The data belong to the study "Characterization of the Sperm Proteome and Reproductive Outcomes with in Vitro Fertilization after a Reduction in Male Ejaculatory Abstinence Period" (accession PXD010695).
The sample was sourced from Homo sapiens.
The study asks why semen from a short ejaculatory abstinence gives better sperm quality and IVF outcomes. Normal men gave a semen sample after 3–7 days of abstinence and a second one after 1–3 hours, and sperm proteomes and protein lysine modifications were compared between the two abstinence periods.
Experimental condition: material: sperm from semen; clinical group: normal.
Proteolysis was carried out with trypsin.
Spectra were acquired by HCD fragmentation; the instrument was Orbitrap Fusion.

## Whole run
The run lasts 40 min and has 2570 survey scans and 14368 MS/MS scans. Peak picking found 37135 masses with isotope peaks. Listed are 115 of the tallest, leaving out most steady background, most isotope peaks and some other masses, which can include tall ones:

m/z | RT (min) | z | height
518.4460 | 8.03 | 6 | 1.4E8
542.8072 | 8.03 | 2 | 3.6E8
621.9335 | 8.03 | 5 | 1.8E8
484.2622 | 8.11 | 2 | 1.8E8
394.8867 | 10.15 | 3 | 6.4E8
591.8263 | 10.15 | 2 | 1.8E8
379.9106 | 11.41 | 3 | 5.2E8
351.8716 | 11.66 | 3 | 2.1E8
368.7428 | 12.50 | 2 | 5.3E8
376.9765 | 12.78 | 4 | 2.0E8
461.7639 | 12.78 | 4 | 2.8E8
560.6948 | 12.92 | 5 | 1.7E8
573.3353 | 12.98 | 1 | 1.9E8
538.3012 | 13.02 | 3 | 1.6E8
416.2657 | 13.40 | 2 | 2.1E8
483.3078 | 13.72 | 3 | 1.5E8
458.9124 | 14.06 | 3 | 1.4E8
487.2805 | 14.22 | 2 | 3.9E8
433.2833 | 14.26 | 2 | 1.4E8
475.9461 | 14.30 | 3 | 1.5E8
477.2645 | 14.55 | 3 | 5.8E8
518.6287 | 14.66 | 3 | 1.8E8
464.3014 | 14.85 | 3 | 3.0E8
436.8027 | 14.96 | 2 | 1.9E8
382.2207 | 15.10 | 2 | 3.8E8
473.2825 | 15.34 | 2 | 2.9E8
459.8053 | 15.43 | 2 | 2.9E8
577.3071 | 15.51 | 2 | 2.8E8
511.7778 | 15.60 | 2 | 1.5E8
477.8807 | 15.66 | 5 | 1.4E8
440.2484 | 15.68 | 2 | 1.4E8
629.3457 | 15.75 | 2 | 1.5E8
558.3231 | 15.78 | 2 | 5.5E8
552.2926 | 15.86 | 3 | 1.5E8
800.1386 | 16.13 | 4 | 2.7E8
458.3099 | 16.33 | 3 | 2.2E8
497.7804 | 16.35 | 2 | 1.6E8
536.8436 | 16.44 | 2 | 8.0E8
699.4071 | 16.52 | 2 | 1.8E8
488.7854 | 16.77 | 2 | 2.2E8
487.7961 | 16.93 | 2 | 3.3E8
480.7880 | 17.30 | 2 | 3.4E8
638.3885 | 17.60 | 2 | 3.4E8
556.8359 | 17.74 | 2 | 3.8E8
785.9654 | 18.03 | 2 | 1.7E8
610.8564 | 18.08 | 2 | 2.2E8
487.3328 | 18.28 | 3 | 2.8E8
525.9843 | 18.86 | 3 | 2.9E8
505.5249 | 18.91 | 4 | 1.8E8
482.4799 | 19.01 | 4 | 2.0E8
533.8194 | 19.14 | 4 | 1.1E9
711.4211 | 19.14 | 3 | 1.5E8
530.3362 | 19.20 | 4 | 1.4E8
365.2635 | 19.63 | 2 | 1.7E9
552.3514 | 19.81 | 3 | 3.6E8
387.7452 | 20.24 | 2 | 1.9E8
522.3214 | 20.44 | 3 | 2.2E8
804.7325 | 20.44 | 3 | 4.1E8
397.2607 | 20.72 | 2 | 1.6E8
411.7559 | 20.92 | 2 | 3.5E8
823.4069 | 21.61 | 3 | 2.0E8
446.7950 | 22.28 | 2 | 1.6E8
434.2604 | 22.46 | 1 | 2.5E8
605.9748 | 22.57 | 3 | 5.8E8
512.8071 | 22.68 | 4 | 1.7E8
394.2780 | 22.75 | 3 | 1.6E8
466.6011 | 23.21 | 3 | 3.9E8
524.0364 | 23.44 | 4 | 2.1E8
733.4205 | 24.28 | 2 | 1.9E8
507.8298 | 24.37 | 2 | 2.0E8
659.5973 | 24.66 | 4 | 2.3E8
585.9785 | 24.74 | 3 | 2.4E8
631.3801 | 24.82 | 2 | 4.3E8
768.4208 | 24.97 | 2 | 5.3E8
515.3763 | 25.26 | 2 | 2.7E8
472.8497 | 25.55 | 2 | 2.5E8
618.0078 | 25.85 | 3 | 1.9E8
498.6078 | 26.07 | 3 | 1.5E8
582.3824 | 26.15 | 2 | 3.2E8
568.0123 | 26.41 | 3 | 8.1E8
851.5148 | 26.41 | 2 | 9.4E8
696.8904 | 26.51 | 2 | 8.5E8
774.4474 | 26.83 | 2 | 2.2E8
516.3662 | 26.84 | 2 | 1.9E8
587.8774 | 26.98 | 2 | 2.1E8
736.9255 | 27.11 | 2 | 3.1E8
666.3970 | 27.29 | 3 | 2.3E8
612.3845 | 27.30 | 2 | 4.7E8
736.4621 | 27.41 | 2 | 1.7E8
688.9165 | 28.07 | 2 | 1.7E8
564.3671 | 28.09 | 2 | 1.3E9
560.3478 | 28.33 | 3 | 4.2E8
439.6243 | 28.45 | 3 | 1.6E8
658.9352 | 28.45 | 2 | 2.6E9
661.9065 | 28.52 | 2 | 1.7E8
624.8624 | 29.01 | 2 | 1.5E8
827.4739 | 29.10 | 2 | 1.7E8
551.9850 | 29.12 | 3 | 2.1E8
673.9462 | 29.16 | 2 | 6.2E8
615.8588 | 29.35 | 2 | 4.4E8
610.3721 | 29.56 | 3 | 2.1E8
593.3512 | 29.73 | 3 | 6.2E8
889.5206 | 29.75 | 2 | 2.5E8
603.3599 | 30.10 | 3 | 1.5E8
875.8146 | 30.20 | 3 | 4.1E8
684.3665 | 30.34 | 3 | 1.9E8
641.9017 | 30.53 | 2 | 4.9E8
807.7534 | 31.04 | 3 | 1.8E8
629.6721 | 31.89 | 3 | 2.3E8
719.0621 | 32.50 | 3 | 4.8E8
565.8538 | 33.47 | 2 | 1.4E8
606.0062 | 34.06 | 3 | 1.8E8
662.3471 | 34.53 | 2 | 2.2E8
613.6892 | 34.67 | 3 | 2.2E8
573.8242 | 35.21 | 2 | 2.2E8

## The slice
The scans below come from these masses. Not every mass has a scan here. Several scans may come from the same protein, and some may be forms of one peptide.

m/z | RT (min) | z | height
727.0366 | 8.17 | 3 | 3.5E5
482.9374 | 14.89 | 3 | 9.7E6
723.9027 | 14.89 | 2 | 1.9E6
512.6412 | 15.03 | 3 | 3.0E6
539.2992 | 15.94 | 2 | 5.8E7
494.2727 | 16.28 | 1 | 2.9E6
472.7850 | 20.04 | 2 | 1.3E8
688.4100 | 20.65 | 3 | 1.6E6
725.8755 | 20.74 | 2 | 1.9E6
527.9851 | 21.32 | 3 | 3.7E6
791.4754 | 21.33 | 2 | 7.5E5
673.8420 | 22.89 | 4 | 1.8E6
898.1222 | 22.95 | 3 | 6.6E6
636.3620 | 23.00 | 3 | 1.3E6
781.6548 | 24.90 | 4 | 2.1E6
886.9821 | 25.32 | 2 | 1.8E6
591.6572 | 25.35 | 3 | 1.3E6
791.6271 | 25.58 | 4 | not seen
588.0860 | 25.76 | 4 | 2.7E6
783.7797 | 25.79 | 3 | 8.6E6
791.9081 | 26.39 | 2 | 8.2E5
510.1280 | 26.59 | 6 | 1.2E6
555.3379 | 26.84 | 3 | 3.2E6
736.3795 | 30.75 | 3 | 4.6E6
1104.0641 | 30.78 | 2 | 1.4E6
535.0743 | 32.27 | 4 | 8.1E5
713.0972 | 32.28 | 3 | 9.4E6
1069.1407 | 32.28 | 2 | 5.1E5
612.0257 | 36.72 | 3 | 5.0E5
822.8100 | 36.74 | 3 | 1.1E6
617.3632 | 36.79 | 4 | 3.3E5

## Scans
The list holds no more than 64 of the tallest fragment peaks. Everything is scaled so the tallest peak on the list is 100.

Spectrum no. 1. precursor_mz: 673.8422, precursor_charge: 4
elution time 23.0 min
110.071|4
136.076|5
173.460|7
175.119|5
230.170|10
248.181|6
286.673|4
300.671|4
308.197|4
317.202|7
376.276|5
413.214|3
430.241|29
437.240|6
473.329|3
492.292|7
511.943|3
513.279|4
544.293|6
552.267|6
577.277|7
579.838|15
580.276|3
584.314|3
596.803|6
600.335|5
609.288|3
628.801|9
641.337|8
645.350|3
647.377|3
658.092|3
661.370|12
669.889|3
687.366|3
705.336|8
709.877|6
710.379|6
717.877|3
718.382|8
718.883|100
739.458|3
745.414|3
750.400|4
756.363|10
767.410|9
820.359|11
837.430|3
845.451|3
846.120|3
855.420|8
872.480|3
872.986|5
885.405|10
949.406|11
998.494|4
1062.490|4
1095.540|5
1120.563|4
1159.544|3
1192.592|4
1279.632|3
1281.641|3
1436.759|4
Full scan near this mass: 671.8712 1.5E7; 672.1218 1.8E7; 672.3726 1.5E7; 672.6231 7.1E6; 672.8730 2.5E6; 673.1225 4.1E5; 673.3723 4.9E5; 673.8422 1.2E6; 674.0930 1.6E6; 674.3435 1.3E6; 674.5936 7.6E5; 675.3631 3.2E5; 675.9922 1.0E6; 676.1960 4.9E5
What each peak is: 175.119 [y1 +R]; 430.241 [y4 +PSA]; 577.277 [y5 +M(ox)]; 705.336 [y7 +GA]; 820.359 [y8 +D]; 949.406 [y9 +E]; 1062.490 [y10 +L]; 1159.544 [y11 +P]; 580.276 [y11 2+]; 628.801 [y12 2+ +P]; 317.202 [b1 +(tmt)-S]; 600.335 [b3 +PW]; 687.366 [b4 +S]; 579.838 [b6 2+ +NK(tmt)]; 661.370 [b7 2+ +Y]; 1436.759 [b8 +D]; 718.883 [b8 2+]; 767.410 [b9 2+ +P]; 872.480 [b11 2+ +PL]; 413.214 [y4-NH3]; 513.279 [y5-CH4SO]; 584.314 [y6-CH4SO]; 641.337 [y7-CH4SO]; 756.363 [y8-CH4SO]; 885.405 [y9-CH4SO]; 998.494 [y10-CH4SO]; 1095.540 [y11-CH4SO]; 1192.592 [y12-CH4SO]; 596.803 [y12-CH4SO 2+]; 709.877 [b8-H2O 2+]; 308.197 [internal-PPL]; 437.240 [internal-PPLE]; 552.267 [internal-PPLED]; 609.288 [internal-PPLEDG]; 750.400 [internal-NK(tmt)YD]; 136.076 [immonium Y]; 230.170 [tag ion]; 710.379 [b8-H2O 2+ iso1]; 872.986 [b11 2+ iso1]
First choice: (tmt)-SPWSNK(tmt)YDPPLEDGAM(ox)PSAR
Confidence: firm
From: F-actin-capping protein subunit beta (CAPZB, P47756)

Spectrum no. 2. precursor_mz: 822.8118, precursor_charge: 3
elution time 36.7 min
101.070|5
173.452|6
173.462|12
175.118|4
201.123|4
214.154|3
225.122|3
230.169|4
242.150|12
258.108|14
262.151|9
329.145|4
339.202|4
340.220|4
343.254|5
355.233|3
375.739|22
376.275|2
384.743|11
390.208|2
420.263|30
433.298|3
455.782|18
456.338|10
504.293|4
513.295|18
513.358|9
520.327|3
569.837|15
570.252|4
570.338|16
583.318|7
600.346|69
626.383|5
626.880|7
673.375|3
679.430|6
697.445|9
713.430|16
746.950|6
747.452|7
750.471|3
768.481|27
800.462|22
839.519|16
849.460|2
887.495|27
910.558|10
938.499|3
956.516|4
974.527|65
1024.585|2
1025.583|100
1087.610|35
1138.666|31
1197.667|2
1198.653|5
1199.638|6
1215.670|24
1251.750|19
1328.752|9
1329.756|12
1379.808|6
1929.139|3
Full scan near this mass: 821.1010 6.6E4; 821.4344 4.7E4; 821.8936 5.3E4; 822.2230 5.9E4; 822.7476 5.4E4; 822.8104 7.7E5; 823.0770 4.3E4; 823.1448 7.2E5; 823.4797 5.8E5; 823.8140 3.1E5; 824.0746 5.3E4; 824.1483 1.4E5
What each peak is: 175.118 [y1 +R]; 262.151 [y2 +S]; 390.208 [y3 +Q]; 600.346 [y5 +PL]; 713.430 [y6 +L]; 800.462 [y7 +S]; 887.495 [y8 +S]; 974.527 [y9 +S]; 1087.610 [y10 +L]; 1215.670 [y11 +Q]; 1328.752 [y12 +L]; 343.254 [b1 +(tmt)-L]; 456.338 [b2 +L]; 513.358 [b3 +G]; 697.445 [b5 +PS]; 768.481 [b6 +A]; 839.519 [b7 +A]; 910.558 [b8 +A]; 1025.583 [b9 +D]; 1138.666 [b10 +I]; 1251.750 [b11 +L]; 1379.808 [b12 +Q]; 583.318 [y5-NH3]; 956.516 [y9-H2O]; 1197.667 [y11-H2O]; 1198.653 [y11-NH3]; 679.430 [b5-H2O]; 750.471 [b6-H2O]; 201.123 [internal-LS]; 214.154 [internal-LQ-CO]; 242.150 [internal-LQ]; 258.108 [internal-AAD]; 329.145 [internal-AAAD]; 339.202 [internal-PLQ]; 355.233 [internal-ILQ]; 101.070 [immonium Q]; 230.169 [tag ion]; 1329.756 [y12 iso1]
First choice: (tmt)-LLGPSAAADILQLSSSLPLQSR
Confidence: firm
From: E3 ubiquitin-protein ligase HUWE1 (HUWE1, Q7Z6Z7)

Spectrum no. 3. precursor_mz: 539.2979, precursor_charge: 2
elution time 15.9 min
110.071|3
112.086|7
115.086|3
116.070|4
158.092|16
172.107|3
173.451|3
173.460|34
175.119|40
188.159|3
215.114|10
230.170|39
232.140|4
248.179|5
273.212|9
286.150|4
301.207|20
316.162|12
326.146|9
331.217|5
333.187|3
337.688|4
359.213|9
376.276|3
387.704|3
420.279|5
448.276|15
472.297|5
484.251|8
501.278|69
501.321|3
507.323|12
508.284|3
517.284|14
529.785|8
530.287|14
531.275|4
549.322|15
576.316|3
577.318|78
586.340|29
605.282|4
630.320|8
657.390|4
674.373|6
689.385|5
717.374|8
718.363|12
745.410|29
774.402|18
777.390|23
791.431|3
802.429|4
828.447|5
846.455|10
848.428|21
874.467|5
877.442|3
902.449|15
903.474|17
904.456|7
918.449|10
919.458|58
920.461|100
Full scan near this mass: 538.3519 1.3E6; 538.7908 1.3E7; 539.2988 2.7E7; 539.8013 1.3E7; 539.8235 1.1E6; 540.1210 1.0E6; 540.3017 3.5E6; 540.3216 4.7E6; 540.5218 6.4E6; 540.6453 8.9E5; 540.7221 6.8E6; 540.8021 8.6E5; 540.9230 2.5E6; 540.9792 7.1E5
What each peak is: 175.119 [y1 +R]; 232.140 [y2 +G]; 333.187 [y3 +T]; 501.278 [y5 +PA]; 630.320 [y6 +E]; 777.390 [y7 +F]; 301.207 [b1 +(tmt)-A]; 448.276 [b2 +F]; 577.318 [b3 +E]; 674.373 [b4 +P]; 745.410 [b5 +A]; 846.455 [b6 +T]; 903.474 [b7 +G]; 158.092 [y1-NH3]; 215.114 [y2-NH3]; 316.162 [y3-NH3]; 484.251 [y5-NH3]; 828.447 [b6-H2O]; 273.212 [a1]; 420.279 [a2]; 549.322 [a3]; 530.287 [parent-H2O 2+]; 112.086 [immonium R-NH3]; 230.170 [tag ion]
First choice: (tmt)-AFEPATGR
Confidence: firm
From: 4-trimethylaminobutyraldehyde dehydrogenase (ALDH9A1, P49189)
Likely co-fragmented peptide: (tmt)-ELNMGQR (2+, m/z 538.79): 472.297 [b2]; 586.340 [b3]; 605.282 [y5]; 718.363 [y6]; 774.402 [b5]

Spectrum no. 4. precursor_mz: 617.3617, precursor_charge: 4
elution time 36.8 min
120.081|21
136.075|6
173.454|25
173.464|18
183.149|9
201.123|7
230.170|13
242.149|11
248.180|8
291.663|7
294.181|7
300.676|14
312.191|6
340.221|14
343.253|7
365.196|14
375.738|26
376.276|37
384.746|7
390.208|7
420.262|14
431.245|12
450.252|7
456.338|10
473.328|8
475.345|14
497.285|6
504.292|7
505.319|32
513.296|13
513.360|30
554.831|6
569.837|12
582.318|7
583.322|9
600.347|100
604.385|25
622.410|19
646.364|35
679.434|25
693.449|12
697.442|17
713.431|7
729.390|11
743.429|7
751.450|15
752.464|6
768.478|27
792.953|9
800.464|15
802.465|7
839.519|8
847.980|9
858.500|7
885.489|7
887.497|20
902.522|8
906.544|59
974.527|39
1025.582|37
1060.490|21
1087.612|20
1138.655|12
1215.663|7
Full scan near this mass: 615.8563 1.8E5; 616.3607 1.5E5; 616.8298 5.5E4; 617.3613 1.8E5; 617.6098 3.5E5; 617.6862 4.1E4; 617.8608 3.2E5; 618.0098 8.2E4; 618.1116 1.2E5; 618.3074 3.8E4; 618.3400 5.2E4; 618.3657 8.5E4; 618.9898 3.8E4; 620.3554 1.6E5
Same neutral mass as scan 2, at another charge and at about the same time. Shared peaks include that scan's y3, y5, y6, y7, y8, y9, y10 and y11.
What each peak is: 390.208 [y3 +QSR]; 600.347 [y5 +PL]; 300.676 [y5 2+]; 713.431 [y6 +L]; 800.464 [y7 +S]; 887.497 [y8 +S]; 974.527 [y9 +S]; 1087.612 [y10 +L]; 1215.663 [y11 +Q]; 885.489 [y17 2+]; 343.253 [b1 +(tmt)-L]; 456.338 [b2 +L]; 513.360 [b3 +G]; 697.442 [b5 +PS]; 768.478 [b6 +A]; 839.519 [b7 +A]; 1025.582 [b9 +AD]; 1138.655 [b10 +I]; 583.322 [y5-NH3]; 679.434 [b5-H2O]; 201.123 [internal-LS]; 242.149 [internal-LQ]; 230.170 [tag ion]
First choice: (tmt)-LLGPSAAADILQLSSSLPLQSR
Confidence: firm
From: E3 ubiquitin-protein ligase HUWE1 (HUWE1, Q7Z6Z7)

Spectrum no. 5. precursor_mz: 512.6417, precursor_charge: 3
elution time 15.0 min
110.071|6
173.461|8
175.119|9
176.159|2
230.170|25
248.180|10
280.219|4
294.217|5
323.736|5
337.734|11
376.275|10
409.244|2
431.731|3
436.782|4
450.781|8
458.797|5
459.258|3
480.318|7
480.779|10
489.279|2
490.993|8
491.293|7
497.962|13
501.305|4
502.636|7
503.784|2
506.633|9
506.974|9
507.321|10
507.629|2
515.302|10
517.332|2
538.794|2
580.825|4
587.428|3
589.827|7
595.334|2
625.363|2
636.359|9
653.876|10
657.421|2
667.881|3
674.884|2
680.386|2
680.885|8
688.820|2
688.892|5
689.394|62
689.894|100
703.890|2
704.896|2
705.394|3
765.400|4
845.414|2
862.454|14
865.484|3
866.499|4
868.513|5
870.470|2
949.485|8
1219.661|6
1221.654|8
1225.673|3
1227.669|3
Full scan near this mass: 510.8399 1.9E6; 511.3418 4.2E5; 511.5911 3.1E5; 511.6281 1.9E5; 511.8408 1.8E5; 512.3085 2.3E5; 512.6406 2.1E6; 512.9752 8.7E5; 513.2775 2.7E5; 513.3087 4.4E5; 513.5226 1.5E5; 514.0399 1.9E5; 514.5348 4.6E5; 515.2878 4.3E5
What each peak is: 376.275 [y1 +K(tmt)]; 507.321 [y2 +M]; 636.359 [y3 +E]; 765.400 [y4 +E]; 862.454 [y5 +P]; 431.731 [y5 2+]; 949.485 [y6 +S]; 587.428 [b1 +(tmt)-K(tmt)]; 294.217 [b1 2+]; 337.734 [b2 2+ +S]; 450.781 [b4 2+ +PE]; 515.302 [b5 2+ +E]; 580.825 [b6 2+ +M]; 506.633 [parent-H2O 3+]; 230.170 [tag ion]
First choice: (tmt)-K(tmt)SPEEMK(tmt)
Confidence: firm
From: E3 ubiquitin-protein ligase HUWE1 (HUWE1, Q7Z6Z7)

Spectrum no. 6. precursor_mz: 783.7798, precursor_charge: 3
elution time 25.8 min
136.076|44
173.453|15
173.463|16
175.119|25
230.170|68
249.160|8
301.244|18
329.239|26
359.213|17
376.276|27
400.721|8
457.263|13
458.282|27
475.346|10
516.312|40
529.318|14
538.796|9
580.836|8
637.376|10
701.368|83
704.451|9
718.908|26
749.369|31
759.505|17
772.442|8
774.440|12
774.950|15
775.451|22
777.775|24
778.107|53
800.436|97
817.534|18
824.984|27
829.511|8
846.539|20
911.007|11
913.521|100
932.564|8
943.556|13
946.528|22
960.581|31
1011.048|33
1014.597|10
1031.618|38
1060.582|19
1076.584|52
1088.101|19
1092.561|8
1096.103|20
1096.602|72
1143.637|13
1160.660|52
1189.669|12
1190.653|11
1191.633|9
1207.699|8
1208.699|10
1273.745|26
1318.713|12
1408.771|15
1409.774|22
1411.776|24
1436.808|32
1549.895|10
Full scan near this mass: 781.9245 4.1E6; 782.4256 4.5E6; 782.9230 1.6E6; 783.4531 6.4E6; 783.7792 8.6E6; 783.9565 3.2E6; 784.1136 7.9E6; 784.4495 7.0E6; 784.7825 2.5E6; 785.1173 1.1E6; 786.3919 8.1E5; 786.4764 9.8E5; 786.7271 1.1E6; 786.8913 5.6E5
What each peak is: 175.119 [y1 +R]; 759.505 [y5]; 846.539 [y6 +S]; 960.581 [y7 +N]; 1031.618 [y8 +A]; 516.312 [y8 2+]; 1160.660 [y9 +E]; 580.836 [y9 2+]; 1273.745 [y10 +I]; 637.376 [y10 2+]; 1436.808 [y11 +Y]; 718.908 [y11 2+]; 1549.895 [y12 +I]; 775.451 [y12 2+]; 824.984 [y13 2+ +V]; 911.007 [y15 2+ +GD]; 946.528 [y16 2+ +A]; 1011.048 [y17 2+ +E]; 329.239 [b1 +(tmt)-V]; 458.282 [b2 +E]; 529.318 [b3 +A]; 701.368 [b5 +GD]; 800.436 [b6 +V]; 913.521 [b7 +I]; 1076.584 [b8 +Y]; 1189.669 [b9 +I]; 1318.713 [b10 +E]; 1088.101 [b17 2+]; 829.511 [y6-NH3]; 943.556 [y7-NH3]; 1014.597 [y8-NH3]; 1143.637 [y9-NH3]; 301.244 [a1]; 772.442 [a6]; 777.775 [parent-H2O 3+]; 778.107 [parent-NH3 3+]; 136.076 [immonium Y]; 230.170 [tag ion]
First choice: (tmt)-VEAGDVIYIEANSGAVK(tmt)R
Confidence: firm
From: RuvB-like 1 (RUVBL1, Q9Y265)
Likely co-fragmented peptide: (tmt)-EAGFDLTQVK(tmt) (2+, m/z 783.45): 376.276 [y1]; 475.346 [y2]; 704.451 [y4]; 749.369 [b5]; 817.534 [y5]; 932.564 [y6]

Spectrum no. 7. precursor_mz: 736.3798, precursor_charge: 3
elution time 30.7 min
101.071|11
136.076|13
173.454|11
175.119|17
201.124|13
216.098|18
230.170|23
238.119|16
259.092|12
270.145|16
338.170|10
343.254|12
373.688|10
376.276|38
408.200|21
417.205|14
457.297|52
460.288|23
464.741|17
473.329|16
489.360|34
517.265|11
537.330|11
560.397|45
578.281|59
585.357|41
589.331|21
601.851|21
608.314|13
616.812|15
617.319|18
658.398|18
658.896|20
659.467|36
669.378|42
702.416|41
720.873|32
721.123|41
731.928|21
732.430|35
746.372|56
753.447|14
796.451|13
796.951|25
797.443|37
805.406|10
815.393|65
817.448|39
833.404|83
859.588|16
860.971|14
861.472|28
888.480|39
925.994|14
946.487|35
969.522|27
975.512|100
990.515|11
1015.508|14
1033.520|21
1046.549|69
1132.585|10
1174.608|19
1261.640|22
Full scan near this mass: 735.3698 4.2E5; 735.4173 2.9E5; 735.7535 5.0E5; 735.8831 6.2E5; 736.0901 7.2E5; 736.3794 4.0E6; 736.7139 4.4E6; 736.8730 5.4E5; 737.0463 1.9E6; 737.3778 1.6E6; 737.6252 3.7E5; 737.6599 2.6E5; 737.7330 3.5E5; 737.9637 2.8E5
What each peak is: 175.119 [y1 +R]; 460.288 [y4 +ATL]; 589.331 [y5 +E]; 702.416 [y6 +L]; 817.448 [y7 +D]; 888.480 [y8 +A]; 975.512 [y9 +S]; 1046.549 [y10 +A]; 1174.608 [y11 +Q]; 1261.640 [y12 +S]; 578.281 [b3 +(tmt)-TC(cam)S]; 746.372 [b5 +PA]; 833.404 [b6 +S]; 946.487 [b7 +L]; 1033.520 [b8 +S]; 815.393 [b6-H2O]; 1015.508 [b8-H2O]; 805.406 [a6]; 201.124 [internal-SL]; 216.098 [internal-SQ]; 101.071 [immonium Q]; 230.170 [tag ion]
First choice: (tmt)-TC(cam)SPASLSQASADLEATLR
Confidence: firm
From: E3 ubiquitin/ISG15 ligase TRIM25 (TRIM25, Q14258)

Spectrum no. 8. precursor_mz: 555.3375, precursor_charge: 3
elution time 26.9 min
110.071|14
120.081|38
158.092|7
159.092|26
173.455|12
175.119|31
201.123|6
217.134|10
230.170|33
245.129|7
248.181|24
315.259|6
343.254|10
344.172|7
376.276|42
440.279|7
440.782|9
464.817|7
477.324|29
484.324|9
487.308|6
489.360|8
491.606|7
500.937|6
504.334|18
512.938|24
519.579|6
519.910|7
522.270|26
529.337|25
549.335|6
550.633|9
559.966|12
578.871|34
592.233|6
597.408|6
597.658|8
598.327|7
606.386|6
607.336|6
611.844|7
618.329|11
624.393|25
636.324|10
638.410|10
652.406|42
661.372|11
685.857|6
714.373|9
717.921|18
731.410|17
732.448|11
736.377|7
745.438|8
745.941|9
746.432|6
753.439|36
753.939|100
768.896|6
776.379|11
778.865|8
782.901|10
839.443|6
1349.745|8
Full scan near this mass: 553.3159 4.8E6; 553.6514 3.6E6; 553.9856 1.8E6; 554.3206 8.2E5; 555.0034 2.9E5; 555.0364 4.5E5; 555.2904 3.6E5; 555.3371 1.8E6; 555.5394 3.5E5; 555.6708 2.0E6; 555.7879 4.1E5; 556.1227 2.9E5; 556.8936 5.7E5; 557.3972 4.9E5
What each peak is: 175.119 [y1 +R]; 607.336 [y4 +VFW]; 736.377 [y5 +E]; 611.844 [y7 2+ +K(tmt)E]; 661.372 [y8 2+ +V]; 343.254 [b1 +(tmt)-L]; 464.817 [b4 2+ +VK(tmt)E]; 529.337 [b5 2+ +E]; 578.871 [b6 2+ +V]; 652.406 [b7 2+ +F]; 745.438 [b8 2+ +W]; 158.092 [y1-NH3]; 344.172 [y2-NH3]; 315.259 [a1]; 549.335 [parent-H2O 3+]; 120.081 [immonium F]; 159.092 [immonium W]; 230.170 [tag ion]; 745.941 [b8 2+ iso1]
First choice: (tmt)-LVK(tmt)EEVFWR
Confidence: firm
From: Synapse-associated protein 1 (SYAP1, Q96A49)

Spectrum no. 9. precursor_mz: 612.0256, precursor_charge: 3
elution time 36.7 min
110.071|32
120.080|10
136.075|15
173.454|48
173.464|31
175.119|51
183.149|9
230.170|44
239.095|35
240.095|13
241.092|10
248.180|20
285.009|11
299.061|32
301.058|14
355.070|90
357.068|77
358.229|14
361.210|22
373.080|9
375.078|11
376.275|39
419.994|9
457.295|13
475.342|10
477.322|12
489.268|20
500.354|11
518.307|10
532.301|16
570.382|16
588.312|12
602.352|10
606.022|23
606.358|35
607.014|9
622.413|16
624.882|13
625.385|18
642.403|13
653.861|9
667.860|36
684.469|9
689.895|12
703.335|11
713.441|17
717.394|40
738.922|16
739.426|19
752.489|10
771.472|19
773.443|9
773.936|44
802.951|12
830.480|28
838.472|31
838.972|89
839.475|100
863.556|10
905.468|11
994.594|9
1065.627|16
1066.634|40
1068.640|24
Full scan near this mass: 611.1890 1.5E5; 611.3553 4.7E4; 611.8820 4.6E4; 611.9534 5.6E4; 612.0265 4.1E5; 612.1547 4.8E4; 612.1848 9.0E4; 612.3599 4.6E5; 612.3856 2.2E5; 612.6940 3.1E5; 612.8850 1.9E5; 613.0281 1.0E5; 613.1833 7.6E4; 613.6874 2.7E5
What each peak is: 175.119 [y1 +R]; 500.354 [y4 +VIL]; 771.472 [y7 +AAE]; 738.922 [y14 2+]; 358.229 [b1 +(tmt)-Q]; 457.295 [b2 +V]; 570.382 [b3 +L]; 905.468 [y8-NH3]; 752.489 [b5-H2O]; 606.022 [parent-H2O 3+]; 230.170 [tag ion]; 606.358 [parent-H2O 3+ iso1]; 739.426 [y14 2+ iso1]
First choice: (tmt)-QVLLSAAEAAEVILR + a sodium ion in place of a proton (+21.982 Da) (site open)
Confidence: tentative
From: T-complex protein 1 subunit beta (CCT2, P78371), if the peptide is right

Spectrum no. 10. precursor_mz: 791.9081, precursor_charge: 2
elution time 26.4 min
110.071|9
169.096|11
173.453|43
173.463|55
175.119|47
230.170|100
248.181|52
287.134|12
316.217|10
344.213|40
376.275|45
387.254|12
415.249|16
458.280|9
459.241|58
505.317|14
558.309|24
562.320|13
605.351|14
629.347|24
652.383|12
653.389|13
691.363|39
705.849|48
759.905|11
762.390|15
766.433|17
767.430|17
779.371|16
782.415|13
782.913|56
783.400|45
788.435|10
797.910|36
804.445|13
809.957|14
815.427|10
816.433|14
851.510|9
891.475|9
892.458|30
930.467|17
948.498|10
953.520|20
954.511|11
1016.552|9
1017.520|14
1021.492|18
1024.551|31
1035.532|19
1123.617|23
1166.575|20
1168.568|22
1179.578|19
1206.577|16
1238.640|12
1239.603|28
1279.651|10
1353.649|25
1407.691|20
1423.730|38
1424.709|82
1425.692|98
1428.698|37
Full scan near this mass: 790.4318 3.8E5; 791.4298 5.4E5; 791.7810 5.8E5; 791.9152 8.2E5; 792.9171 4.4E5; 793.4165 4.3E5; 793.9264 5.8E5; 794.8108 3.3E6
What each peak is: 175.119 [y1 +R]; 779.371 [y7]; 892.458 [y8 +I]; 1021.492 [y9 +E]; 1168.568 [y10 +F]; 1239.603 [y11 +A]; 344.213 [b1 +(tmt)-N]; 415.249 [b2 +A]; 562.320 [b3 +F]; 691.363 [b4 +E]; 804.445 [b5 +I]; 891.475 [b6 +S]; 948.498 [b7 +G]; 1035.532 [b8 +S]; 1166.575 [b9 +M]; 1279.651 [b10 +I]; 287.134 [y2-NH3]; 1017.520 [b8-H2O]; 316.217 [a1]; 387.254 [a2]; 783.400 [parent-NH3 2+]; 230.170 [tag ion]
First choice: (tmt)-NAFEISGSMIER
Confidence: firm
From: Rho guanine nucleotide exchange factor 7 (ARHGEF7, Q14155)
Likely co-fragmented peptide: (tmt)-NDVAWNFEK(tmt) (2+, m/z 790.93): 376.275 [y1]; 459.241 [b2]; 505.317 [y2]; 558.309 [b3]; 629.347 [b4]; 652.383 [y3]; 766.433 [y4]; 815.427 [b5]

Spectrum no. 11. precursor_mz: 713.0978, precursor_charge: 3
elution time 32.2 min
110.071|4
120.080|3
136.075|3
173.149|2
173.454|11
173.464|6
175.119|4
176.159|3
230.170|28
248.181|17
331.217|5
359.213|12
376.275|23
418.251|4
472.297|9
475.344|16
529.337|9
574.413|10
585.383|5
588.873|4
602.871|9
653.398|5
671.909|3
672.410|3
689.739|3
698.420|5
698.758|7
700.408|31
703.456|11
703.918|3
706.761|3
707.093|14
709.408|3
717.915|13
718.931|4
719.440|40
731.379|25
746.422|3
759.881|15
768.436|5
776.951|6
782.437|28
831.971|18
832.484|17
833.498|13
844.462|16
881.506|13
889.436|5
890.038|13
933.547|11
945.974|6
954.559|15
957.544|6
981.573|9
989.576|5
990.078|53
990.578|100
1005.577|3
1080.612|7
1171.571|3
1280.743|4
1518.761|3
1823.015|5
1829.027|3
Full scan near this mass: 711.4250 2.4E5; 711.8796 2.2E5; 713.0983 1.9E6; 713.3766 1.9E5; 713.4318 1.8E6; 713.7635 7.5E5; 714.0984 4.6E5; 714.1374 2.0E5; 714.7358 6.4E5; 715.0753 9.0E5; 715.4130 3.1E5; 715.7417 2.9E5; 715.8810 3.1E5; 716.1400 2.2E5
What each peak is: 376.275 [y1 +K(tmt)]; 475.344 [y2 +V]; 574.413 [y3 +V]; 703.456 [y4 +E]; 933.547 [y6 +TE]; 1080.612 [y7 +F]; 719.440 [y8 2+ +K(tmt)]; 776.951 [y9 2+ +D]; 833.498 [y10 2+ +L]; 890.038 [y11 2+ +I]; 359.213 [b1 +(tmt)-E]; 472.297 [b2 +I]; 585.383 [b3 +L]; 700.408 [b4 +D]; 529.337 [b5 2+ +K(tmt)]; 602.871 [b6 2+ +F]; 653.398 [b7 2+ +T]; 717.915 [b8 2+ +E]; 782.437 [b9 2+ +E]; 831.971 [b10 2+ +V]; 881.506 [b11 2+ +V]; 768.436 [y9-NH3 2+]; 709.408 [b8-NH3 2+]; 331.217 [a1]; 672.410 [a4]; 707.093 [parent-H2O 3+]; 120.080 [immonium F]; 230.170 [tag ion]
First choice: (tmt)-EILDK(tmt)FTEEVVK(tmt)
Confidence: firm
From: 4-trimethylaminobutyraldehyde dehydrogenase (ALDH9A1, P49189)

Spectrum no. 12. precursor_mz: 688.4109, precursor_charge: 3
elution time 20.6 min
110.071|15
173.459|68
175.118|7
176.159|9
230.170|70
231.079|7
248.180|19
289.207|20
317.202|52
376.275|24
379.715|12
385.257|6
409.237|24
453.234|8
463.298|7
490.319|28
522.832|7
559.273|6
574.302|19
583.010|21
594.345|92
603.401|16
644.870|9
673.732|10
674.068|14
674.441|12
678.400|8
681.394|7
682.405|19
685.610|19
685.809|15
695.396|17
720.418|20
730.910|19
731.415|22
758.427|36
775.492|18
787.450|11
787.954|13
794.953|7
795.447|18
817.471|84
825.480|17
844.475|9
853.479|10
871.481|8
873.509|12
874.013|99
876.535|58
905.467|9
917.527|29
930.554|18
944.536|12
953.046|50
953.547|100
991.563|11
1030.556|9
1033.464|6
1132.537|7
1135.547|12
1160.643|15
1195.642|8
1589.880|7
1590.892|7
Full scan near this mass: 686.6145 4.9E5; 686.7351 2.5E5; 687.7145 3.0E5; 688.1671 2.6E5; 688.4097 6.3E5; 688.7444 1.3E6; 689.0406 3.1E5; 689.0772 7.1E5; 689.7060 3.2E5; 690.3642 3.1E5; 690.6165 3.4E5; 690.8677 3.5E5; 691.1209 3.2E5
What each peak is: 376.275 [y1 +K(tmt)]; 490.319 [y2 +N]; 603.401 [y3 +I]; 674.441 [y4 +A]; 775.492 [y5 +T]; 876.535 [y6 +T]; 991.563 [y7 +D]; 1195.642 [y9 +GF]; 825.480 [y11 2+ +PK(tmt)]; 874.013 [y12 2+ +P]; 583.010 [y12 3+]; 317.202 [b1 +(tmt)-S]; 463.298 [b5 2+]; 594.345 [b7 2+ +FD]; 644.870 [b8 2+ +T]; 695.396 [b9 2+ +T]; 730.910 [b10 2+ +A]; 787.450 [b11 2+ +I]; 844.475 [b12 2+ +N]; 289.207 [a1]; 682.405 [parent-H2O 3+]; 230.170 [tag ion]; 731.415 [b10 2+ iso1]; 787.954 [b11 2+ iso1]
First choice: (tmt)-SPPK(tmt)GFDTTAINK(tmt)
Confidence: firm
From: Rho guanine nucleotide exchange factor 7 (ARHGEF7, Q14155)

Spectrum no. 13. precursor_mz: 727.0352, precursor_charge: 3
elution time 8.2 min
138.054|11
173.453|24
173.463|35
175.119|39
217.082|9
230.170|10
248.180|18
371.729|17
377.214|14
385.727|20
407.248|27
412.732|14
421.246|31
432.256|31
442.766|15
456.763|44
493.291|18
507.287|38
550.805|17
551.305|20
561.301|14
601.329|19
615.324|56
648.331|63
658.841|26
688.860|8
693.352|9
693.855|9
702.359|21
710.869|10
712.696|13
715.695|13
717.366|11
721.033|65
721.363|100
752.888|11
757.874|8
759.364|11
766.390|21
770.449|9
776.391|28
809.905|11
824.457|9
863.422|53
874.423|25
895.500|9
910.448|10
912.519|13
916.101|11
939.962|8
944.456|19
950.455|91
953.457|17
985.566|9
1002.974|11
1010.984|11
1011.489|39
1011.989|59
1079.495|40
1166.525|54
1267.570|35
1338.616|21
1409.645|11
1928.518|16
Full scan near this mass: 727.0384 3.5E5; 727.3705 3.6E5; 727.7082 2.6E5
What each peak is: 175.119 [y1 +R]; 432.256 [y4 +ASV]; 561.301 [y5 +E]; 648.331 [y6 +S]; 776.391 [y7 +Q]; 863.422 [y8 +S]; 950.455 [y9 +S]; 1079.495 [y10 +E]; 1166.525 [y11 +S]; 1267.570 [y12 +T]; 1338.616 [y13 +A]; 1409.645 [y14 +A]; 770.449 [b4]; 385.727 [b4 2+]; 421.246 [b5 2+ +A]; 912.519 [b6 +A]; 456.763 [b6 2+]; 507.287 [b7 2+ +T]; 550.805 [b8 2+ +S]; 615.324 [b9 2+ +E]; 658.841 [b10 2+ +S]; 702.359 [b11 2+ +S]; 766.390 [b12 2+ +Q]; 809.905 [b13 2+ +S]; 874.423 [b14 2+ +E]; 953.457 [b16 2+ +AS]; 759.364 [y7-NH3]; 377.214 [b4-NH3 2+]; 824.457 [b5-NH3]; 412.732 [b5-NH3 2+]; 895.500 [b6-NH3]; 693.352 [b11-H2O 2+]; 757.874 [b12-NH3 2+]; 944.456 [b16-H2O 2+]; 721.033 [parent-H2O 3+]; 721.363 [parent-NH3 3+]; 217.082 [internal-SE]; 230.170 [tag ion]; 551.305 [b8 2+ iso1]; 693.855 [b11-H2O 2+ iso1]
First choice: (tmt)-RQQQAATSESSQSEASVR
Confidence: firm
From: E3 ubiquitin-protein ligase HUWE1 (HUWE1, Q7Z6Z7)

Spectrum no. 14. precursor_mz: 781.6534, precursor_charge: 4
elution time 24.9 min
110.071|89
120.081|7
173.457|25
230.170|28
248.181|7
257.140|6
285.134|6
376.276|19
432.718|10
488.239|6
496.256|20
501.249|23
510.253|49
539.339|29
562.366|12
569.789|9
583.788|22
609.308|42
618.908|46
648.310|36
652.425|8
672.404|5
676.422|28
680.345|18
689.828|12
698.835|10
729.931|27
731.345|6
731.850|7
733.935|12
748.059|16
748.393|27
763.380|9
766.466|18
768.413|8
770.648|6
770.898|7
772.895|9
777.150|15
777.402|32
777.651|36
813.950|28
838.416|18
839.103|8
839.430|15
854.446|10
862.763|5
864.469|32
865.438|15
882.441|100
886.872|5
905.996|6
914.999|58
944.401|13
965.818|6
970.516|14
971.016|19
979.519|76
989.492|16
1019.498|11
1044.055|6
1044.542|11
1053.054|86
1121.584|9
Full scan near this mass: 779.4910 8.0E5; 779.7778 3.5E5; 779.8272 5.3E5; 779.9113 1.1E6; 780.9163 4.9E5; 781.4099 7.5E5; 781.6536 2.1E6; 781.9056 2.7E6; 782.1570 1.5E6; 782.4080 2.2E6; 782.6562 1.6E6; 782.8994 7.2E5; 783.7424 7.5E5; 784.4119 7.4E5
What each peak is: 376.276 [y1 +K(tmt)]; 539.339 [y2 +Y]; 652.425 [y3 +I]; 766.466 [y4 +N]; 562.366 [y5 2+ +K(tmt)]; 618.908 [y6 2+ +I]; 676.422 [y7 2+ +D]; 733.935 [y8 2+ +D]; 813.950 [y9 2+ +C(cam)]; 864.469 [y10 2+ +T]; 914.999 [y11 2+ +T]; 979.519 [y12 2+ +E]; 1053.054 [y13 2+ +F]; 1121.584 [y14 2+ +H]; 748.059 [y14 3+]; 839.103 [y17 3+ +ATT]; 609.308 [b3 +(tmt)-TYD]; 680.345 [b4 +A]; 882.441 [b6 +TT]; 1019.498 [b7 +H]; 510.253 [b7 2+]; 583.788 [b8 2+ +F]; 648.310 [b9 2+ +E]; 698.835 [b10 2+ +T]; 944.401 [b14 2+]; 905.996 [y11-H2O 2+]; 970.516 [y12-H2O 2+]; 1044.055 [y13-H2O 2+]; 1044.542 [y13-NH3 2+]; 763.380 [b5-H2O]; 501.249 [b7-H2O 2+]; 689.828 [b10-H2O 2+]; 854.446 [a6]; 777.150 [parent-H2O 4+]; 777.402 [parent-NH3 4+]; 257.140 [internal-HF-CO]; 285.134 [internal-HF]; 110.071 [immonium H]; 120.081 [immonium F]; 230.170 [tag ion]; 748.393 [y14 3+ iso1]; 777.651 [parent-NH3 4+ iso1]; 839.430 [y17 3+ iso1]; 971.016 [y12-H2O 2+ iso1]
First choice: (tmt)-TYDATTHFETTC(cam)DDIK(tmt)NIYK(tmt)
Confidence: firm
From: Rab GDP dissociation inhibitor beta (GDI2, P50395)

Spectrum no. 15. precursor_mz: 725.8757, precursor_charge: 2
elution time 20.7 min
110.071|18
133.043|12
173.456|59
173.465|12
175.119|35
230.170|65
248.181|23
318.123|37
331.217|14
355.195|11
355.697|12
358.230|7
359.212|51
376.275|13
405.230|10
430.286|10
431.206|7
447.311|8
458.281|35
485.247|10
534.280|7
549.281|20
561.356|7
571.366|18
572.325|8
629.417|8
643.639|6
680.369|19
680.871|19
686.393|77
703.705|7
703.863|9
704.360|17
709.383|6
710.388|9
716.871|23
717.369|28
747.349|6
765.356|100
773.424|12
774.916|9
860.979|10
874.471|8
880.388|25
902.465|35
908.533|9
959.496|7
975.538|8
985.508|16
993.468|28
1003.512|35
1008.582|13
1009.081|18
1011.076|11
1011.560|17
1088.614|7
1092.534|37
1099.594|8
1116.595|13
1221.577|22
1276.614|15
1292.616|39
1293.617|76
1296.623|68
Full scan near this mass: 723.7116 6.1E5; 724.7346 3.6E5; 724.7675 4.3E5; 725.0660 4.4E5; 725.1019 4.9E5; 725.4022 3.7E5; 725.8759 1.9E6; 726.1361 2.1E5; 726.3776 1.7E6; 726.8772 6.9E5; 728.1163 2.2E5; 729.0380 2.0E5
What each peak is: 175.119 [y1 +R]; 549.281 [y4 +TLC(cam)]; 765.356 [y6 +SE]; 880.388 [y7 +D]; 993.468 [y8 +L]; 1092.534 [y9 +V]; 359.212 [b1 +(tmt)-E]; 458.281 [b2 +V]; 571.366 [b3 +L]; 686.393 [b4 +D]; 773.424 [b5 +S]; 902.465 [b6 +E]; 1003.512 [b7 +T]; 1116.595 [b8 +L]; 318.123 [y2-NH3]; 431.206 [y3-NH3]; 747.349 [y6-H2O]; 985.508 [b7-H2O]; 331.217 [a1]; 430.286 [a2]; 874.471 [a6]; 716.871 [parent-H2O 2+]; 133.043 [immonium C(cam)]; 230.170 [tag ion]; 717.369 [parent-H2O 2+ iso1]
First choice: (tmt)-EVLDSETLC(cam)R
Confidence: firm
From: Serine/threonine-protein kinase STK11 (STK11, Q15831)

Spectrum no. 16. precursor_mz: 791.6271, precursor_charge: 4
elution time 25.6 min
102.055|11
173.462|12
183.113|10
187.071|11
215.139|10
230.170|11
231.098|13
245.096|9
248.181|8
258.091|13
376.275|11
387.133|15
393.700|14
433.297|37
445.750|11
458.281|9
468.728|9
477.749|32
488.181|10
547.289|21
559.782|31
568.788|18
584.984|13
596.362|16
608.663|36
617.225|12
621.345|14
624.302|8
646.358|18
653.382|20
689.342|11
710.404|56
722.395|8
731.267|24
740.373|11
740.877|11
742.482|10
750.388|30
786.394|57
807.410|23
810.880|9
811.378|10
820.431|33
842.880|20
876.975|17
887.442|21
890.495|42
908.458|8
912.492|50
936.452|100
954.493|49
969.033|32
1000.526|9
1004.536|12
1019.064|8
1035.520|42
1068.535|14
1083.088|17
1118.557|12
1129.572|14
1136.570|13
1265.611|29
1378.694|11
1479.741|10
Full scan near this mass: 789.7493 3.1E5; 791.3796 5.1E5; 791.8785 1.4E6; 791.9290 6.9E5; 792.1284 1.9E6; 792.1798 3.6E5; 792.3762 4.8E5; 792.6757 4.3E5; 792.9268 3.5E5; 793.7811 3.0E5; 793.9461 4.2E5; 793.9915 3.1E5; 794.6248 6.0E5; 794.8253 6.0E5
What each peak is: 376.275 [y1 +K(tmt)]; 433.297 [y2 +G]; 596.362 [y3 +Y]; 653.382 [y4 +G]; 710.404 [y5 +G]; 954.493 [y7 +PM(ox)]; 477.749 [y7 2+]; 1068.535 [y8 +N]; 842.880 [y13 2+]; 458.281 [b2 +(tmt)-EV]; 621.345 [b3 +Y]; 750.388 [b4 +E]; 807.410 [b5 +G]; 936.452 [b6 +E]; 1035.520 [b7 +V]; 1136.570 [b8 +T]; 1265.611 [b9 +E]; 1378.694 [b10 +L]; 1479.741 [b11 +T]; 890.495 [y7-CH4SO]; 445.750 [y7-CH4SO 2+]; 1004.536 [y8-CH4SO]; 810.880 [y13-CH4SO 2+]; 1118.557 [b8-H2O]; 722.395 [a4]; 908.458 [a6]; 187.071 [internal-EG]; 215.139 [internal-LT]; 231.098 [internal-TE]; 245.096 [internal-PM(ox)]; 258.091 [internal-PC(cam)]; 387.133 [internal-PC(cam)E]; 488.181 [internal-TPC(cam)E]; 617.225 [internal-PC(cam)ETE]; 731.267 [internal-PC(cam)ETEN]; 102.055 [immonium E]; 230.170 [tag ion]; 811.378 [y13-CH4SO 2+ iso1]
First choice: (tmt)-EVYEGEVTELTPC(cam)ETENPM(ox)GGYGK(tmt)
Confidence: firm
From: RuvB-like 1 (RUVBL1, Q9Y265)

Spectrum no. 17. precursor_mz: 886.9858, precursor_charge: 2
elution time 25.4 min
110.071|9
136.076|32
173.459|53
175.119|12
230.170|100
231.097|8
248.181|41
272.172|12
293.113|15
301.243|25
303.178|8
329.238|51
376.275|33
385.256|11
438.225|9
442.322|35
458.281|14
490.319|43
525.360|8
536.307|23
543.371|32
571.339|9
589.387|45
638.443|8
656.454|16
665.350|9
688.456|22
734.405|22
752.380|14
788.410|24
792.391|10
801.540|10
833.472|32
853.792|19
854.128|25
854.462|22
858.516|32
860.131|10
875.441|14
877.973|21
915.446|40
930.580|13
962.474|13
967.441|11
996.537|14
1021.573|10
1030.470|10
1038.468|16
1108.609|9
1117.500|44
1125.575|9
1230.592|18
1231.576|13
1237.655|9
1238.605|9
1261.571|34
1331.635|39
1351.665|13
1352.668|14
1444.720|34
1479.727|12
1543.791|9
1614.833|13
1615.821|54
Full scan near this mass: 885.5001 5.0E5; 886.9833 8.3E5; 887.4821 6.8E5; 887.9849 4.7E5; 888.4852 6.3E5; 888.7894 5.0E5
What each peak is: 376.275 [y1 +K(tmt)]; 536.307 [y2 +C(cam)]; 665.350 [y3 +E]; 752.380 [y4 +S]; 915.446 [y5 +Y]; 1030.470 [y6 +D]; 1117.500 [y7 +S]; 1230.592 [y8 +I]; 1331.635 [y9 +T]; 1444.720 [y10 +I]; 329.238 [b1 +(tmt)-V]; 442.322 [b2 +I]; 543.371 [b3 +T]; 656.454 [b4 +I]; 858.516 [b6 +SD]; 1021.573 [b7 +Y]; 1108.609 [b8 +S]; 1237.655 [b9 +E]; 525.360 [b3-H2O]; 638.443 [b4-H2O]; 301.243 [a1]; 877.973 [parent-H2O 2+]; 136.076 [immonium Y]; 230.170 [tag ion]
First choice: (tmt)-VITISDYSEC(cam)K(tmt)
Confidence: good
From: Myeloid cell nuclear differentiation antigen (MNDA, P41218)

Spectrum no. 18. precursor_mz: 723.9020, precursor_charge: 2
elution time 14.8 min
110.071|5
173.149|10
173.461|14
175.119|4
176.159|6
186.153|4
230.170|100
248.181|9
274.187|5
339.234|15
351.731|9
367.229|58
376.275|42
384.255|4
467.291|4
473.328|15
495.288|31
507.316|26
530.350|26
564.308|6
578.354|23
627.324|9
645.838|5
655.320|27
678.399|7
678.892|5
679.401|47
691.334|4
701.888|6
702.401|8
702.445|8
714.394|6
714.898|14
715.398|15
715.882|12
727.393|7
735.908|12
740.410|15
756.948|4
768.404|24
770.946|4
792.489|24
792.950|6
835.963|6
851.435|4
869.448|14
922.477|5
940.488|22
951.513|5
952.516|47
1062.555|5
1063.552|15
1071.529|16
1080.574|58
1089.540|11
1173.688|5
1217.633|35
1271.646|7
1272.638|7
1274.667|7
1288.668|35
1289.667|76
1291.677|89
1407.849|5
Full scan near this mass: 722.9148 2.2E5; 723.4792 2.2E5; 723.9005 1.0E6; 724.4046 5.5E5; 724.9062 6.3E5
What each peak is: 376.275 [y1 +K(tmt)]; 507.316 [y2 +M]; 578.354 [y3 +A]; 679.401 [y4 +T]; 792.489 [y5 +I]; 952.516 [y6 +C(cam)]; 1080.574 [y7 +Q]; 367.229 [b1 +(tmt)-H]; 495.288 [b2 +Q]; 655.320 [b3 +C(cam)]; 768.404 [b4 +I]; 869.448 [b5 +T]; 940.488 [b6 +A]; 1071.529 [b7 +M]; 1062.555 [y7-H2O]; 1063.552 [y7-NH3]; 851.435 [b5-H2O]; 922.477 [b6-H2O]; 339.234 [a1]; 467.291 [a2]; 627.324 [a3]; 740.410 [a4]; 714.898 [parent-H2O 2+]; 110.071 [immonium H]; 230.170 [tag ion]; 715.398 [parent-H2O 2+ iso1]
First choice: (tmt)-HQC(cam)ITAMK(tmt)
Confidence: firm
From: Nuclear pore complex protein Nup98-Nup96 (NUP98, P52948)

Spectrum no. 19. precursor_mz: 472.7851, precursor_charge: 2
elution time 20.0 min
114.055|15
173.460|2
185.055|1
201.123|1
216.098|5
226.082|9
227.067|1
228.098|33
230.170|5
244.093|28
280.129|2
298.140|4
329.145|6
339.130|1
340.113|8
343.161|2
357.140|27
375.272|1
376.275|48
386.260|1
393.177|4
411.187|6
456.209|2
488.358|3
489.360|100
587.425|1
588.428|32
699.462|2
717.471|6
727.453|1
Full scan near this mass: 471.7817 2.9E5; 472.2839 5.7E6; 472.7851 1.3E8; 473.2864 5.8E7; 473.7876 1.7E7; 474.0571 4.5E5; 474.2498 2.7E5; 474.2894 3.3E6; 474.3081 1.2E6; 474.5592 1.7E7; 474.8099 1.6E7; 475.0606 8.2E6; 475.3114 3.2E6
What each peak is: none
First choice: unidentified

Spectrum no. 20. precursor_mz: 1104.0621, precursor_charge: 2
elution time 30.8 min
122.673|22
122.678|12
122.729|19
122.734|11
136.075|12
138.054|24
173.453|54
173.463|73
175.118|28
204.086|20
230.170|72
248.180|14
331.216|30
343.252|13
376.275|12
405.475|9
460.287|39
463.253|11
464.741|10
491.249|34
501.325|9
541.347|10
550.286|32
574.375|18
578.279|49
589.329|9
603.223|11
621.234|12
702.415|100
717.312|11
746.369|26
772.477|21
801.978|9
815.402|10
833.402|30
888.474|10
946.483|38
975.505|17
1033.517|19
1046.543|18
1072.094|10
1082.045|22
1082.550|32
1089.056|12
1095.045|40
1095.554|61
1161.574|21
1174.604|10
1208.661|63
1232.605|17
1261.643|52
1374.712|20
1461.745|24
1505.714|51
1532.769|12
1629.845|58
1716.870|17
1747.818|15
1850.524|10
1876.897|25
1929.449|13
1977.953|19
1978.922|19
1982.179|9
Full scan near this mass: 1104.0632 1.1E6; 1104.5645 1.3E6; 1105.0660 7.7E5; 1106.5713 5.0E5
The same neutral mass as scan 7, at another charge and at about the same time. The peaks in common include scan 7's y4, y5, y6, y8, y9, y10, y11 and y12.
What each peak is: 175.118 [y1 +R]; 460.287 [y4 +ATL]; 589.329 [y5 +E]; 702.415 [y6 +L]; 888.474 [y8 +AD]; 975.505 [y9 +S]; 1046.543 [y10 +A]; 1174.604 [y11 +Q]; 1261.643 [y12 +S]; 1374.712 [y13 +L]; 1461.745 [y14 +S]; 1532.769 [y15 +A]; 1629.845 [y16 +P]; 1716.870 [y17 +S]; 1876.897 [y18 +C(cam)]; 331.216 [b1 +(tmt)-T]; 491.249 [b2 +C(cam)]; 578.279 [b3 +S]; 746.369 [b5 +PA]; 833.402 [b6 +S]; 946.483 [b7 +L]; 1033.517 [b8 +S]; 1161.574 [b9 +Q]; 1232.605 [b10 +A]; 1505.714 [b13 +SAD]; 1747.818 [b15 +LE]; 463.253 [a2]; 550.286 [a3]; 1095.045 [parent-H2O 2+]; 1095.554 [parent-NH3 2+]; 230.170 [tag ion]
First choice: (tmt)-TC(cam)SPASLSQASADLEATLR
Confidence: firm
From: E3 ubiquitin/ISG15 ligase TRIM25 (TRIM25, Q14258)

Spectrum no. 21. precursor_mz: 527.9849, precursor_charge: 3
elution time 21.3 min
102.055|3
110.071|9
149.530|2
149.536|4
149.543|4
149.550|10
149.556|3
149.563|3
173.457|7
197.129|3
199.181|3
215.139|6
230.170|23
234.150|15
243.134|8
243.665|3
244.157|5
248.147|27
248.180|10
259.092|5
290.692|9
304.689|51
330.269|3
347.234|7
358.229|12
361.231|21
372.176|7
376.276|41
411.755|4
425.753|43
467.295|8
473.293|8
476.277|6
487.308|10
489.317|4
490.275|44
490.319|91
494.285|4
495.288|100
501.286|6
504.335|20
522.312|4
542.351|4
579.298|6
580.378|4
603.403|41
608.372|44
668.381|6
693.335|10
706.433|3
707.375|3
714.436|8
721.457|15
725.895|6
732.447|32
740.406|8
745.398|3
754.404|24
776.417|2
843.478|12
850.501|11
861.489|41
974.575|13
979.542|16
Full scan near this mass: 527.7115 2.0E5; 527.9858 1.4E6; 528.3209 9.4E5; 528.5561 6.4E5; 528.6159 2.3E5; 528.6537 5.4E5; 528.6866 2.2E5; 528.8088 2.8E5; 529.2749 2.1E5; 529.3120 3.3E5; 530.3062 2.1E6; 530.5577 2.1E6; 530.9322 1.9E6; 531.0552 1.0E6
What each peak is: 376.276 [y1 +K(tmt)]; 490.319 [y2 +N]; 603.403 [y3 +I]; 732.447 [y4 +E]; 861.489 [y5 +E]; 974.575 [y6 +L]; 358.229 [b1 +(tmt)-Q]; 495.288 [b2 +H]; 248.147 [b2 2+]; 608.372 [b3 +L]; 304.689 [b3 2+]; 721.457 [b4 +L]; 361.231 [b4 2+]; 850.501 [b5 +E]; 425.753 [b5 2+]; 979.542 [b6 +E]; 490.275 [b6 2+]; 473.293 [y2-NH3]; 714.436 [y4-H2O]; 843.478 [y5-H2O]; 467.295 [a2]; 580.378 [a3]; 522.312 [parent-NH3 3+]; 215.139 [internal-LE-CO]; 243.134 [internal-LE]; 259.092 [internal-EE]; 372.176 [internal-LEE]; 102.055 [immonium E]; 110.071 [immonium H]; 230.170 [tag ion]
First choice: (tmt)-QHLLEEINK(tmt)
Confidence: firm
From: Spermatogenesis-associated protein 45 (SPATA45, Q537H7)

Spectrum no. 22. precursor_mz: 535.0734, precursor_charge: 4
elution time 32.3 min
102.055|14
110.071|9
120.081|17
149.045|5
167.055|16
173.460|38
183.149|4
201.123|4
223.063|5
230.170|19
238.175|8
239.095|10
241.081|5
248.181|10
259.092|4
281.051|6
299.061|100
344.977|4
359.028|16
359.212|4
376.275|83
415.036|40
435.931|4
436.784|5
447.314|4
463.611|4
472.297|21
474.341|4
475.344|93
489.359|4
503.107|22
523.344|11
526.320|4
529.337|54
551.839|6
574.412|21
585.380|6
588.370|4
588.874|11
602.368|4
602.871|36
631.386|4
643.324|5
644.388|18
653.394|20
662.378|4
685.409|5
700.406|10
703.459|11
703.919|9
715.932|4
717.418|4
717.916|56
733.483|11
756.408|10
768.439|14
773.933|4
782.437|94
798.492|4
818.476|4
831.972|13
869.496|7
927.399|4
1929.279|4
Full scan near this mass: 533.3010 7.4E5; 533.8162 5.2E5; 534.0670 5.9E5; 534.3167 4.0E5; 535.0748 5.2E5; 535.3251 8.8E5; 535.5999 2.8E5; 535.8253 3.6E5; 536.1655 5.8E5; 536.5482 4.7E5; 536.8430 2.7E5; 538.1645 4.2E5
Same neutral mass as scan 11, at another charge and at about the same time. Recurring here: scan 11's b7 2+, b8 2+, b9 2+, b10 2+, y1, y2, y3 and y4.
What each peak is: 376.275 [y1 +K(tmt)]; 475.344 [y2 +V]; 238.175 [y2 2+]; 574.412 [y3 +V]; 703.459 [y4 +E]; 359.212 [b1 +(tmt)-E]; 472.297 [b2 +I]; 585.380 [b3 +L]; 700.406 [b4 +D]; 529.337 [b5 2+ +K(tmt)]; 602.871 [b6 2+ +F]; 653.394 [b7 2+ +T]; 717.916 [b8 2+ +E]; 782.437 [b9 2+ +E]; 831.972 [b10 2+ +V]; 768.439 [y9-NH3 2+]; 644.388 [b7-H2O 2+]; 241.081 [internal-EE-H2O]; 259.092 [internal-EE]; 102.055 [immonium E]; 120.081 [immonium F]; 230.170 [tag ion]
First choice: (tmt)-EILDK(tmt)FTEEVVK(tmt)
Confidence: firm
From: 4-trimethylaminobutyraldehyde dehydrogenase (ALDH9A1, P49189)

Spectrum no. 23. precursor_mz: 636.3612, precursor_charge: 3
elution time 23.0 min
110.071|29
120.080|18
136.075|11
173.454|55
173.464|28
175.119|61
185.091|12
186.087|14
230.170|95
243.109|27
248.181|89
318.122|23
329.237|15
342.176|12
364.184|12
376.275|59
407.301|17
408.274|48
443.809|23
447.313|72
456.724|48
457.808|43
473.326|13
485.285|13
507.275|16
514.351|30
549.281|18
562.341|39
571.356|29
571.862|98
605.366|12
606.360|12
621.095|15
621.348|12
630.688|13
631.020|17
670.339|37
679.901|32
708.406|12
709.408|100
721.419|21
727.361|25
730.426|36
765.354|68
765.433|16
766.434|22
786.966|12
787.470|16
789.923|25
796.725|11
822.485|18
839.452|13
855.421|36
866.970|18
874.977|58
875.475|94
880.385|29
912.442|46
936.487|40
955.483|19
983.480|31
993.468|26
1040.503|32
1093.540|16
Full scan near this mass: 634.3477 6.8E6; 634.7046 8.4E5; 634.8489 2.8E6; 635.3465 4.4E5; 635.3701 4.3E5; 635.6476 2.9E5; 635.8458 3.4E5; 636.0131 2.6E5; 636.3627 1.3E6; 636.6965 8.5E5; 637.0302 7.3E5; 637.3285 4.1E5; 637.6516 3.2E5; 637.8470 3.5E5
Against scan 15, this peptide measures about 456.32 Da heavier. The peaks in common include scan 15's y1, y4, y6, y7 and y8.
What each peak is: 175.119 [y1 +R]; 549.281 [y4 +TLC(cam)]; 765.354 [y6 +SE]; 880.385 [y7 +D]; 993.468 [y8 +L]; 789.923 [y11 2+ +K(tmt)EV]; 329.237 [b1 +(tmt)-V]; 408.274 [b3 2+ +K(tmt)E]; 457.808 [b4 2+ +V]; 514.351 [b5 2+ +L]; 571.862 [b6 2+ +D]; 679.901 [b8 2+ +SE]; 730.426 [b9 2+ +T]; 786.966 [b10 2+ +L]; 318.122 [y2-NH3]; 721.419 [b9-H2O 2+]; 630.688 [parent-NH3 3+]; 230.170 [tag ion]; 631.020 [parent-NH3 3+ iso1]; 787.470 [b10 2+ iso1]
First choice: (tmt)-VK(tmt)EVLDSETLC(cam)R
Confidence: firm
From: Serine/threonine-protein kinase STK11 (STK11, Q15831)

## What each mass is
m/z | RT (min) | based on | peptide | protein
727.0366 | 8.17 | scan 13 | (tmt)-RQQQAATSESSQSEASVR | HUWE1
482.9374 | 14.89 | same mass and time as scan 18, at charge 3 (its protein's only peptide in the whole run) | (tmt)-HQC(cam)ITAMK(tmt) | NUP98 (rests on one peptide)
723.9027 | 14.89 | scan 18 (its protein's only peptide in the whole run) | (tmt)-HQC(cam)ITAMK(tmt) | NUP98 (rests on one peptide)
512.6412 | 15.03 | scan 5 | (tmt)-K(tmt)SPEEMK(tmt) | HUWE1
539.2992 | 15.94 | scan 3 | (tmt)-AFEPATGR | ALDH9A1
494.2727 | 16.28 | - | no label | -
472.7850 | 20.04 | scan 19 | no label | -
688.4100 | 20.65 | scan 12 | (tmt)-SPPK(tmt)GFDTTAINK(tmt) | ARHGEF7
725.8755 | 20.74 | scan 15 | (tmt)-EVLDSETLC(cam)R | STK11
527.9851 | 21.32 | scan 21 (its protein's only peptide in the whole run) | (tmt)-QHLLEEINK(tmt) | SPATA45 (rests on one peptide)
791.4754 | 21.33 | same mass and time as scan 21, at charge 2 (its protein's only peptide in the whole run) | (tmt)-QHLLEEINK(tmt) | SPATA45 (rests on one peptide)
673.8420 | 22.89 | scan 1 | (tmt)-SPWSNK(tmt)YDPPLEDGAM(ox)PSAR | CAPZB
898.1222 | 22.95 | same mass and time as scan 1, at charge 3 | (tmt)-SPWSNK(tmt)YDPPLEDGAM(ox)PSAR | CAPZB
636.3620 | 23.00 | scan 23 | (tmt)-VK(tmt)EVLDSETLC(cam)R | STK11
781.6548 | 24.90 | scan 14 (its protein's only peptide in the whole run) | (tmt)-TYDATTHFETTC(cam)DDIK(tmt)NIYK(tmt) | GDI2 (rests on one peptide)
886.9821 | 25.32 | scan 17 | (tmt)-VITISDYSEC(cam)K(tmt) | MNDA
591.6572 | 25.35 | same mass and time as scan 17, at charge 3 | (tmt)-VITISDYSEC(cam)K(tmt) | MNDA
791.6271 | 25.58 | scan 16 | (tmt)-EVYEGEVTELTPC(cam)ETENPM(ox)GGYGK(tmt) | RUVBL1
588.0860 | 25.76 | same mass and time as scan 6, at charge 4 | (tmt)-VEAGDVIYIEANSGAVK(tmt)R | RUVBL1
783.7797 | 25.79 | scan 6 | (tmt)-VEAGDVIYIEANSGAVK(tmt)R | RUVBL1
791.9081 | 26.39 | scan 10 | (tmt)-NAFEISGSMIER | ARHGEF7
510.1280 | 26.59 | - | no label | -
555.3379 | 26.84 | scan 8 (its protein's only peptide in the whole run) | (tmt)-LVK(tmt)EEVFWR | SYAP1 (rests on one peptide)
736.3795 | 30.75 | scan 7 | (tmt)-TC(cam)SPASLSQASADLEATLR | TRIM25
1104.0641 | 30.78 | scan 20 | (tmt)-TC(cam)SPASLSQASADLEATLR | TRIM25
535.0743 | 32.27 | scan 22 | (tmt)-EILDK(tmt)FTEEVVK(tmt) | ALDH9A1
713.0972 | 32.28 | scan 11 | (tmt)-EILDK(tmt)FTEEVVK(tmt) | ALDH9A1
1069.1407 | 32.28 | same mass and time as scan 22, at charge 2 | (tmt)-EILDK(tmt)FTEEVVK(tmt) | ALDH9A1
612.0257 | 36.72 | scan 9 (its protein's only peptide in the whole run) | (tmt)-QVLLSAAEAAEVILR with a sodium ion in place of a proton (+21.982 Da) (unlocalised) (only a guess) | CCT2, if the peptide is right (rests on one peptide)
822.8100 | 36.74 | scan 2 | (tmt)-LLGPSAAADILQLSSSLPLQSR | HUWE1
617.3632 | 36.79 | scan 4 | (tmt)-LLGPSAAADILQLSSSLPLQSR | HUWE1

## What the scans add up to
- Scans 2, 4, 5 and 13: 3 peptides of E3 ubiquitin-protein ligase HUWE1 (HUWE1, Q7Z6Z7). These scans cover residues 2580-2601, 3787-3804 and 4037-4043 of its 4374 residues.
- Scans 3, 11 and 22: 2 peptides of 4-trimethylaminobutyraldehyde dehydrogenase (ALDH9A1, P49189). These scans cover residues 31-38 and 299-310 of its 494 residues.
- Scans 6 and 16: 2 peptides of RuvB-like 1 (RUVBL1, Q9Y265). These scans cover residues 129-152 and 185-202 of its 456 residues.
- Scans 10 and 12: 2 peptides of Rho guanine nucleotide exchange factor 7 (ARHGEF7, Q14155). These scans cover residues 257-269 and 544-555 of its 803 residues.
- Scans 15 and 23: 2 peptides of Serine/threonine-protein kinase STK11 (STK11, Q15831). These scans cover residues 63-74 of its 433 residues.